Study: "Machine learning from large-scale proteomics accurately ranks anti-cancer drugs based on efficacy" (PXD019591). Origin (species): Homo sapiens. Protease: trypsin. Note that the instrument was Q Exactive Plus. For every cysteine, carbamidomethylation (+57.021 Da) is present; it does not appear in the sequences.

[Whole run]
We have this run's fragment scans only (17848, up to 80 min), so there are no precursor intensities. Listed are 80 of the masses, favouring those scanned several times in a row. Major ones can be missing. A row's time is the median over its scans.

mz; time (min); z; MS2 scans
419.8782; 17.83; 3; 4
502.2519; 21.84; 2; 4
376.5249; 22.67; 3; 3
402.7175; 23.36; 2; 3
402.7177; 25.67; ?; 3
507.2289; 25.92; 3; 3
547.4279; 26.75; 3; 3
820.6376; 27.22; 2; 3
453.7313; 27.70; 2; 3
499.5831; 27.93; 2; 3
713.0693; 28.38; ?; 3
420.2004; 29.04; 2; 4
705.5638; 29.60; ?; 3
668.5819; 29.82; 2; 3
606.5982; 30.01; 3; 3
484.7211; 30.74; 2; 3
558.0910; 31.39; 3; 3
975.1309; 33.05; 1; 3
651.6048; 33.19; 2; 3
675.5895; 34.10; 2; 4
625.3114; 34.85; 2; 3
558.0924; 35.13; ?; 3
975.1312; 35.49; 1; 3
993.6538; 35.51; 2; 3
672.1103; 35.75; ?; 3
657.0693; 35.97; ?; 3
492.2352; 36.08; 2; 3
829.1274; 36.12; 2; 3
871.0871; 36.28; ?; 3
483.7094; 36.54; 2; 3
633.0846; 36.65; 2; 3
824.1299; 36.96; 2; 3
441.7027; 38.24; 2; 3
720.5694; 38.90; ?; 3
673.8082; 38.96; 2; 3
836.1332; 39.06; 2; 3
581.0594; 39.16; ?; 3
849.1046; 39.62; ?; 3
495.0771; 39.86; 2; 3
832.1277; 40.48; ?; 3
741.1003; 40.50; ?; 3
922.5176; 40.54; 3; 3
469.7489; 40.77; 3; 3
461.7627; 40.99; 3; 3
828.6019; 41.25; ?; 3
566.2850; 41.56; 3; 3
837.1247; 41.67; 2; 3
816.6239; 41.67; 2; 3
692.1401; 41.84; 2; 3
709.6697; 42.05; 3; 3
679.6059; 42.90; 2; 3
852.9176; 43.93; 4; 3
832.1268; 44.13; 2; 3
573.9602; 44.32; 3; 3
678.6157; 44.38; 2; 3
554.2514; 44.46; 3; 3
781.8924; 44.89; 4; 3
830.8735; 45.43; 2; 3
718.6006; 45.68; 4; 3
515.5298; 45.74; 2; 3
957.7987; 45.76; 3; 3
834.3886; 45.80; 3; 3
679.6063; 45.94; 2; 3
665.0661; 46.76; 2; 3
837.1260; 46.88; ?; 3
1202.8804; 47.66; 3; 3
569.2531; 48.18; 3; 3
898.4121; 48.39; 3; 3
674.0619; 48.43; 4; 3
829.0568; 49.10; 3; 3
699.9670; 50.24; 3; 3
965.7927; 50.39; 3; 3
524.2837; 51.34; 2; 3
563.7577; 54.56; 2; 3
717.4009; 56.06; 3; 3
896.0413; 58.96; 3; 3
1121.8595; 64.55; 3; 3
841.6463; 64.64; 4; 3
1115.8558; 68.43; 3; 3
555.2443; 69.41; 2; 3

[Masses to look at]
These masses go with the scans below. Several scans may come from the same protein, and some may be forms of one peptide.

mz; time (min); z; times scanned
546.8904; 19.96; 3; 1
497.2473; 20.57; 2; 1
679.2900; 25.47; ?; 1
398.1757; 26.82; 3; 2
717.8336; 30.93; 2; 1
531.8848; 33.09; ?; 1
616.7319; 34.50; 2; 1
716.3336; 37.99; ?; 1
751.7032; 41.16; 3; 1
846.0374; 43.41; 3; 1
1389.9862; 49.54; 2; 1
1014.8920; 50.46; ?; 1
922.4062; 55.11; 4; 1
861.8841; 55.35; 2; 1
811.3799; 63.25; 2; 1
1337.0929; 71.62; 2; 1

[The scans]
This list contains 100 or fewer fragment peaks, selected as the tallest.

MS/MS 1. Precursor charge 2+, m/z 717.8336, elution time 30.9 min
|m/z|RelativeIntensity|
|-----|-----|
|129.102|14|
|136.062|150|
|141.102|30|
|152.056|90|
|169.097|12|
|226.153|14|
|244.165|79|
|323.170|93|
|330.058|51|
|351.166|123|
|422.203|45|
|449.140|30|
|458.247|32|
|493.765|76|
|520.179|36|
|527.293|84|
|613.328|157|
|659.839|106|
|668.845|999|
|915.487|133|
Proposed peptides:
1. [Gln->pyro-Glu]-QGS[Phospho]LASSKPASNPK | 90%
Fragment ions:
prec-H3PO4++	668.845
y6	613.328
y9	915.487
b4-H3PO4	351.166
y2	244.165
y10++	493.765
b5-H3PO4	422.203
b5	520.179
y9++	458.247
b4	449.140
int. PA-CO	141.102
y2-H2O	226.153
y1-H2O	129.102
int. PA	169.097

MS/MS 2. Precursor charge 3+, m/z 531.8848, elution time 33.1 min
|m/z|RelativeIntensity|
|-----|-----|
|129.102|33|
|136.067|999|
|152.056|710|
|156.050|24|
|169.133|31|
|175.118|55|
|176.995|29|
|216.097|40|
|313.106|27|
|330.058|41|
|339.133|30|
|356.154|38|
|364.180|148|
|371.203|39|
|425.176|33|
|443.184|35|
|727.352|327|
Proposed peptides:
1. SQS[Phospho]ASYYPVCHSK | 40%
2. SQSAS[Phospho]YYPVCHSK | 20%
3. SQSASYY[Phospho]PVCHSK | 15%
4. SQSASY[Phospho]YPVCHSK | 10%
The doubt is over which residue is modified.
Fragment ions for the first candidate:
y6	727.352
y6++	364.180
b2	216.097
y3	371.203
b4-H3PO4	356.154
b5-H3PO4	443.184
y1-H2O	129.102

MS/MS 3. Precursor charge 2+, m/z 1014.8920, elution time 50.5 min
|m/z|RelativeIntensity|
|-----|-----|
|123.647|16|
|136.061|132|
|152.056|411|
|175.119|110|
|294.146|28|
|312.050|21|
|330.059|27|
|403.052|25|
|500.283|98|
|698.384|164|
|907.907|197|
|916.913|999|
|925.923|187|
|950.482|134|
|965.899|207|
Proposed peptides:
1. MS[Phospho]CFSRPSMS[Phospho]PTPLDR | 20%
2. MSCFS[Phospho]RPSMS[Phospho]PTPLDR | 15%
3. MSCFSRPS[Phospho]MS[Phospho]PTPLDR | 15%
The doubt is over which residue is modified.
Fragment ions for the first candidate:
prec-H3PO4++	965.899
y6	698.384
y1	175.119
y4	500.283

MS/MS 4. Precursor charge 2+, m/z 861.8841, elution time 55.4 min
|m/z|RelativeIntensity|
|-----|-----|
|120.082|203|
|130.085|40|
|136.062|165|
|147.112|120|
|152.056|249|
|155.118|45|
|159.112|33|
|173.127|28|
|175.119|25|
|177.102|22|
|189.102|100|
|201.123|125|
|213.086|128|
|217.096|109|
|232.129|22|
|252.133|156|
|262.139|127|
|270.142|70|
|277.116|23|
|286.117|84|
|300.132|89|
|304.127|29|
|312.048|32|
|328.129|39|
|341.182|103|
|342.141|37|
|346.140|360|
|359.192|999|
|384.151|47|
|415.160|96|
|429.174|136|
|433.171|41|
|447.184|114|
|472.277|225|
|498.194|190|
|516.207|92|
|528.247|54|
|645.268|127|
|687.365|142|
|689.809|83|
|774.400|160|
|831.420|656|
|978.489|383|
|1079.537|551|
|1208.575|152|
Proposed peptides:
1. ISS[Phospho]FETFGSSQLPDK | 95%
2. IS[Phospho]SFETFGSSQLPDK | 5%
The doubt is over which residue is modified.
Fragment ions for the first candidate:
y3	359.192
y8	831.420
y10	1079.537
y9	978.489
y4	472.277
immonium F	120.082
y7	774.400
y11	1208.575
y6	687.365
int. PD	213.086
y2	262.139
b2	201.123
y1	147.112
y3-H2O	341.182
b3-H3PO4	270.142
y1-NH3	130.085
a2	173.127
int. FE	277.116

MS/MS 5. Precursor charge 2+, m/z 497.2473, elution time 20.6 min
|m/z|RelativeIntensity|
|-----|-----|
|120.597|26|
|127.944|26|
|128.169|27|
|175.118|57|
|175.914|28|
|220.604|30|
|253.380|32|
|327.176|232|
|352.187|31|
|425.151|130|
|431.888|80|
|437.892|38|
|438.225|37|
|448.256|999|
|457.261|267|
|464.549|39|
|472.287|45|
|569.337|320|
Proposed peptides:
1. SRT[Phospho]PPVTR | 60%
2. S[Phospho]RTPPVTR | 30%
The doubt is over which residue is modified.
Fragment ions for the first candidate:
prec-H3PO4++	448.256
y5	569.337
b3-H3PO4	327.176
b3	425.151
y1	175.118
y4	472.287

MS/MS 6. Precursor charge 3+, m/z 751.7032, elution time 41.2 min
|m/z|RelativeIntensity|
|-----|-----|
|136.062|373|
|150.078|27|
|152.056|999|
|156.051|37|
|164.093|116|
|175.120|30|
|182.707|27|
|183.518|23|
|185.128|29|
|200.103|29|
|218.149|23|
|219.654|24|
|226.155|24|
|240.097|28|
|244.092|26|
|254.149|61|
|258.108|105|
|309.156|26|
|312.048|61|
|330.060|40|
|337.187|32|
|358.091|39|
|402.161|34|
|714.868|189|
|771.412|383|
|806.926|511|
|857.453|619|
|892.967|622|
Proposed peptides:
1. TS[Phospho]SIATALNTSGAGGSRPAQAVR | 45%
2. TSS[Phospho]IATALNTSGAGGSRPAQAVR | 30%
3. T[Phospho]SSIATALNTSGAGGSRPAQAVR | 15%
The doubt is over which residue is modified.
Fragment ions for the first candidate:
y19++	892.967
y18++	857.453
y17++	806.926
y16++	771.412
y15++	714.868
b3-H3PO4	258.108
y1	175.120
int. AQ	200.103
int. IA	185.128

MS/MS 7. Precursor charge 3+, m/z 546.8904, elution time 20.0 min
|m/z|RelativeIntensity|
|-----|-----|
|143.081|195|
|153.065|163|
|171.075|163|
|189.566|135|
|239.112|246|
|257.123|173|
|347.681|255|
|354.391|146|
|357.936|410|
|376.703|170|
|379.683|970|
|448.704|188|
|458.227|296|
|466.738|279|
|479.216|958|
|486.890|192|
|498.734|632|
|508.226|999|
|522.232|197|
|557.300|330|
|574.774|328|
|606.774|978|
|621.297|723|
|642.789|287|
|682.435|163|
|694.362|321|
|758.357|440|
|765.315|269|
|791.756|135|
Proposed peptides:
1. S[Phospho]TSATDTHHVEM[Oxidation]AR | 50%
2. ST[Phospho]SATDTHHVEM[Oxidation]AR | 35%
3. STS[Phospho]ATDTHHVEM[Oxidation]AR | 5%
The doubt is over which residue is modified.
Fragment ions for the first candidate:
y10++	606.774
y6++	379.683
y5	621.297
y8++	498.734
y6	758.357
y5-CH4SO	557.300
y10-CH4SO++	574.774
y6-CH4SO	694.362
y8-CH4SO++	466.738
y4	522.232
b2-H3PO4	171.075

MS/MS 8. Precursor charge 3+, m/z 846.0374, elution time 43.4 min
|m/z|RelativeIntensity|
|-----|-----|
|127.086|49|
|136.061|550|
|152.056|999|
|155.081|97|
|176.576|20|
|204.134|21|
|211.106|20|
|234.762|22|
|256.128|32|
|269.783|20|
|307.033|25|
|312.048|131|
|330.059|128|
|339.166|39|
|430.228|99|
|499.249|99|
Proposed peptides:
1. GPTTGEGALDLSDVHS[Phospho]PPKS[Phospho]PEGK | 40%
2. GPTT[Phospho]GEGALDLSDVHSPPKS[Phospho]PEGK | 5%
3. GPTTGEGALDLS[Phospho]DVHSPPKS[Phospho]PEGK | 5%
The doubt is over which residue is modified.
Fragment ions for the first candidate:
y5-H3PO4	499.249
y4	430.228
b2	155.081
a2	127.086
b4-H2O	339.166
b3	256.128
y2	204.134

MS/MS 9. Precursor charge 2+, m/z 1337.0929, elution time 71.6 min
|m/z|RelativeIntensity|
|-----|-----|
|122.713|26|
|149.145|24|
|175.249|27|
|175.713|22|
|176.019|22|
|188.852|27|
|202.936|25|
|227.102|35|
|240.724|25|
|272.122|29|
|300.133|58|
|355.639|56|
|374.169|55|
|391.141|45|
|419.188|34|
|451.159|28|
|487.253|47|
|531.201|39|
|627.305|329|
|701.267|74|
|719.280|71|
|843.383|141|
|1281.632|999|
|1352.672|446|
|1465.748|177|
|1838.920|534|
Proposed peptides:
1. TSTFCGT[Phospho]PEFLAPEVLTDTSYTR | 40%
2. TS[Phospho]TFCGTPEFLAPEVLTDTSYTR | 25%
3. TST[Phospho]FCGTPEFLAPEVLTDTSYTR | 15%
4. T[Phospho]STFCGTPEFLAPEVLTDTSYTR | 10%
The doubt is over which residue is modified.
Fragment ions for the first candidate:
y11	1281.632
y16	1838.920
y12	1352.672
y5	627.305
y13	1465.748
y7	843.383
int. PEF	374.169
int. PEFL	487.253
int. PE	227.102
b4-H2O	419.188
b3-H2O	272.122

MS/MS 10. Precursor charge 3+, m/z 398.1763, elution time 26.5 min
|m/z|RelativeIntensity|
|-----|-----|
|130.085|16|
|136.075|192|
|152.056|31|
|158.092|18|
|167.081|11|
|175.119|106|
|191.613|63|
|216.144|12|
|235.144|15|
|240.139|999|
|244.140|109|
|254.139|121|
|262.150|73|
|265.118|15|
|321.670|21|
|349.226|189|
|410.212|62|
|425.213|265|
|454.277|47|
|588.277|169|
Proposed peptides:
1. RSPS[Phospho]PYYSR | 90%
2. RS[Phospho]PSPYYSR | 10%
The doubt is over which residue is modified.
Fragment ions for the first candidate:
y3	425.213
immonium Y	136.075
y4	588.277
b5-H3PO4++	254.139
b2	244.140
y1	175.119
y2	262.150
b4-H3PO4	410.212
y1-NH3	158.092
a2	216.144

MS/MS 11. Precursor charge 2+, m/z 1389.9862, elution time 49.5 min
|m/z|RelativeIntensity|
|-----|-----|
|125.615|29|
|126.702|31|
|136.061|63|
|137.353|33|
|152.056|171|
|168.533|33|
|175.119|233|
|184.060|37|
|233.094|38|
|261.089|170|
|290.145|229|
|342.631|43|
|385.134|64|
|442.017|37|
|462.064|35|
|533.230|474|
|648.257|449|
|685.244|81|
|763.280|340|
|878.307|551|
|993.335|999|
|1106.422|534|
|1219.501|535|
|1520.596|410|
Proposed peptides:
1. MESEGGADDS[Phospho]AEEGDLLDDDDNEDR | 50%
2. MES[Phospho]EGGADDSAEEGDLLDDDDNEDR | 40%
The doubt is over which residue is modified.
Fragment ions for the first candidate:
y8	993.335
y7	878.307
y10	1219.501
y9	1106.422
y4	533.230
y5	648.257
y13	1520.596
y6	763.280
y1	175.119
y2	290.145
b2	261.089
a2	233.094

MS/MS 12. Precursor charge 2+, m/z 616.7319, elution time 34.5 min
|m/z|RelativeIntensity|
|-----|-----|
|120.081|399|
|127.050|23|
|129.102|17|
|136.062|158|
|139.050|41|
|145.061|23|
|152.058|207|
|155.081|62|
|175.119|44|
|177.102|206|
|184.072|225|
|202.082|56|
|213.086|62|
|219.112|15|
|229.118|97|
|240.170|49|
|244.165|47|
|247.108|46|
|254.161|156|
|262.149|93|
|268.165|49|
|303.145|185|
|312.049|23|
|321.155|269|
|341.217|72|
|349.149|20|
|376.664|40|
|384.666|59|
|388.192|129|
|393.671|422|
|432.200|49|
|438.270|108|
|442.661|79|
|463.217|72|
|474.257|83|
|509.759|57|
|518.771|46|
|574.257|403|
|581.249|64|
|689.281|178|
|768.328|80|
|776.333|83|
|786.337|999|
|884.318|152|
Proposed peptides:
1. GSGFPDGEGS[Phospho]SR | 85%
2. GSGFPDGEGSS[Phospho]R | 10%
The doubt is over which residue is modified.
Fragment ions for the first candidate:
y8-H3PO4	786.337
y8-H3PO4++	393.671
y6-H3PO4	574.257
immonium F	120.081
a4	321.155
b3-H2O	184.072
y7-H3PO4	689.281
y8	884.318
y4-H3PO4	388.192
y2	262.149
y8++	442.661
int. PD	213.086
b3	202.082
y1	175.119
b2-H2O	127.050
b2	145.061
b4	349.149

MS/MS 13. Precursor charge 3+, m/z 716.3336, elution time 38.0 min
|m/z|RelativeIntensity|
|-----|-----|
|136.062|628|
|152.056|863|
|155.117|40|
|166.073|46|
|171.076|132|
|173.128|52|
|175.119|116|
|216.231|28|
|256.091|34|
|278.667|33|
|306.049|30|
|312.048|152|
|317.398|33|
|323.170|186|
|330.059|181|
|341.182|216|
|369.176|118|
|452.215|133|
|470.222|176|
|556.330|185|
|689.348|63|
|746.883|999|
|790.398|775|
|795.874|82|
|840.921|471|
Proposed peptides:
1. [Gln->pyro-Glu]-QGSITSPQANEQSVT[Phospho]PQRR | 65%
2. [Gln->pyro-Glu]-QGSITSPQANEQS[Phospho]VTPQRR | 20%
The doubt is over which residue is modified.
Fragment ions for the first candidate:
y13-H3PO4++	746.883
y14-H3PO4++	790.398
y15-H3PO4++	840.921
a4	341.182
y4	556.330
b5	470.222
b5-H2O	452.215
b4	369.176
y1	175.119
y13++	795.874
b3	256.091
y4++	278.667

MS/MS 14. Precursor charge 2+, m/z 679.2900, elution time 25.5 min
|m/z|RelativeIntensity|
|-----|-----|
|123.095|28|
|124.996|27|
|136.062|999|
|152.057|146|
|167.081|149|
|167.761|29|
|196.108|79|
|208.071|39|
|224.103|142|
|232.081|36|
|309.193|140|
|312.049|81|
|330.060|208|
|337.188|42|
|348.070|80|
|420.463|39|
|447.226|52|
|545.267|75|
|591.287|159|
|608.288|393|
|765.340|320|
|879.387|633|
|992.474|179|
Proposed peptides:
1. TS[Phospho]PLNSSGSSQGR | 80%
2. T[Phospho]SPLNSSGSSQGR | 20%
The doubt is over which residue is modified.
Fragment ions for the first candidate:
y9	879.387
y8	765.340
y10	992.474
y6	591.287
y11++	545.267
y4	447.226

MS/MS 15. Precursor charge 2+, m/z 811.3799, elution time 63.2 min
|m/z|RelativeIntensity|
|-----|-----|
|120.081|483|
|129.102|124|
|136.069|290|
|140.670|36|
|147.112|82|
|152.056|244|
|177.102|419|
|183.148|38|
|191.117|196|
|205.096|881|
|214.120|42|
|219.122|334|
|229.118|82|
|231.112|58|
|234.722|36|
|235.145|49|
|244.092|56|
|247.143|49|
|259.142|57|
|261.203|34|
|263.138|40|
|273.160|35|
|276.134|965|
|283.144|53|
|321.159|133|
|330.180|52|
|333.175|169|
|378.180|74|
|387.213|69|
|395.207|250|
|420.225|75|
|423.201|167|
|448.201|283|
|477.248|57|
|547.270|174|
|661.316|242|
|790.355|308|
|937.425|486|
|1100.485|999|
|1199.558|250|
Proposed peptides:
1. GFAFVYFENVDDAK | 99%
Fragment ions:
y9	1100.485
b3	276.134
b2	205.096
y8	937.425
immonium F	120.081
a2	177.102
y7	790.355
y4	448.201
y10	1199.558
a4	395.207
y6	661.316
y5	547.270
y3	333.175
b4	423.201
y1-H2O	129.102
y1	147.112
int. EN	244.092
int. VY-CO	235.145
int. FV	247.143
int. NV	214.120
int. VY	263.138

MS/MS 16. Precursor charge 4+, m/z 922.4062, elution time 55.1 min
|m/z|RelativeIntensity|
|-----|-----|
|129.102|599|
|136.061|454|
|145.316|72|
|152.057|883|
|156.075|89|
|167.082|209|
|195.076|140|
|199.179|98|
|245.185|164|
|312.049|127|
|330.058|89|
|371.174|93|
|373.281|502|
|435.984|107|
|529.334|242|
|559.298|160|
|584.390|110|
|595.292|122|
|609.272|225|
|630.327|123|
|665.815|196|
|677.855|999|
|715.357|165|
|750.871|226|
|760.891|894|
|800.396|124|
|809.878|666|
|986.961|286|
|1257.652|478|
Proposed peptides:
1. CGSGPVHISGQHLVAVEEDAES[Phospho]EDEEEEDVKLL | 90%
Fragment ions:
y3	373.281
b19++	986.961
b15++	750.871
b12++	609.272
b13++	665.815
b14++	715.357
y2	245.185
b16++	800.396

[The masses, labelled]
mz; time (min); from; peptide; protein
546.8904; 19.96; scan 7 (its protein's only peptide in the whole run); S[Phospho]TSATDTHHVEM[Oxidation]AR (site uncertain); BCKDK (rests on one peptide)
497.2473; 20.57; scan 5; SRT[Phospho]PPVTR (site uncertain); SRRM2
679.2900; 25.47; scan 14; TS[Phospho]PLNSSGSSQGR (site uncertain); PAPOLA
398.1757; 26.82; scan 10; RSPS[Phospho]PYYSR (site uncertain); TRA2B (or a close relative)
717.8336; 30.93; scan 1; [Gln->pyro-Glu]-QGS[Phospho]LASSKPASNPK; AKAP11
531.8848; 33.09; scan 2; SQS[Phospho]ASYYPVCHSK (site uncertain); TANC2
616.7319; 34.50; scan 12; GSGFPDGEGS[Phospho]SR (site uncertain); SPN
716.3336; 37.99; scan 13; [Gln->pyro-Glu]-QGSITSPQANEQSVT[Phospho]PQRR (site uncertain); SRRM2
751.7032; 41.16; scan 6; TS[Phospho]SIATALNTSGAGGSRPAQAVR (site uncertain); MINK1
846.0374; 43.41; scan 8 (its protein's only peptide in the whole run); GPTTGEGALDLSDVHS[Phospho]PPKS[Phospho]PEGK (only a guess); CEP43, if the peptide is right (rests on one peptide)
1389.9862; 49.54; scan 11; MESEGGADDS[Phospho]AEEGDLLDDDDNEDR (site uncertain); HNRNPC
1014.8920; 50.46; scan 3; MS[Phospho]CFSRPSMS[Phospho]PTPLDR (only a guess); SRRM2, if the peptide is right
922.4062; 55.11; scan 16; CGSGPVHISGQHLVAVEEDAES[Phospho]EDEEEEDVKLL; NPM1
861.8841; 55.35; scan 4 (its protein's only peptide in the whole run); ISS[Phospho]FETFGSSQLPDK (site uncertain); IL16 (rests on one peptide)
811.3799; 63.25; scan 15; GFAFVYFENVDDAK; TRA2B
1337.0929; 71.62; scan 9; TSTFCGT[Phospho]PEFLAPEVLTDTSYTR (site uncertain); PKN1

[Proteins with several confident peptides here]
- Scans 5 and 13: 2 peptides of Serine/arginine repetitive matrix protein 2 (SRRM2, Q9UQ35). These scans cover residues 852-870 and 1925-1932 of its 2752 residues. Scan 3 may belong here too.
- Scans 10 and 15: 2 peptides of Transformer-2 protein homolog beta (TRA2B, P62995). These scans cover residues 160-173 and 263-271 of its 288 residues. 1 of the peptides could also come from a close relative.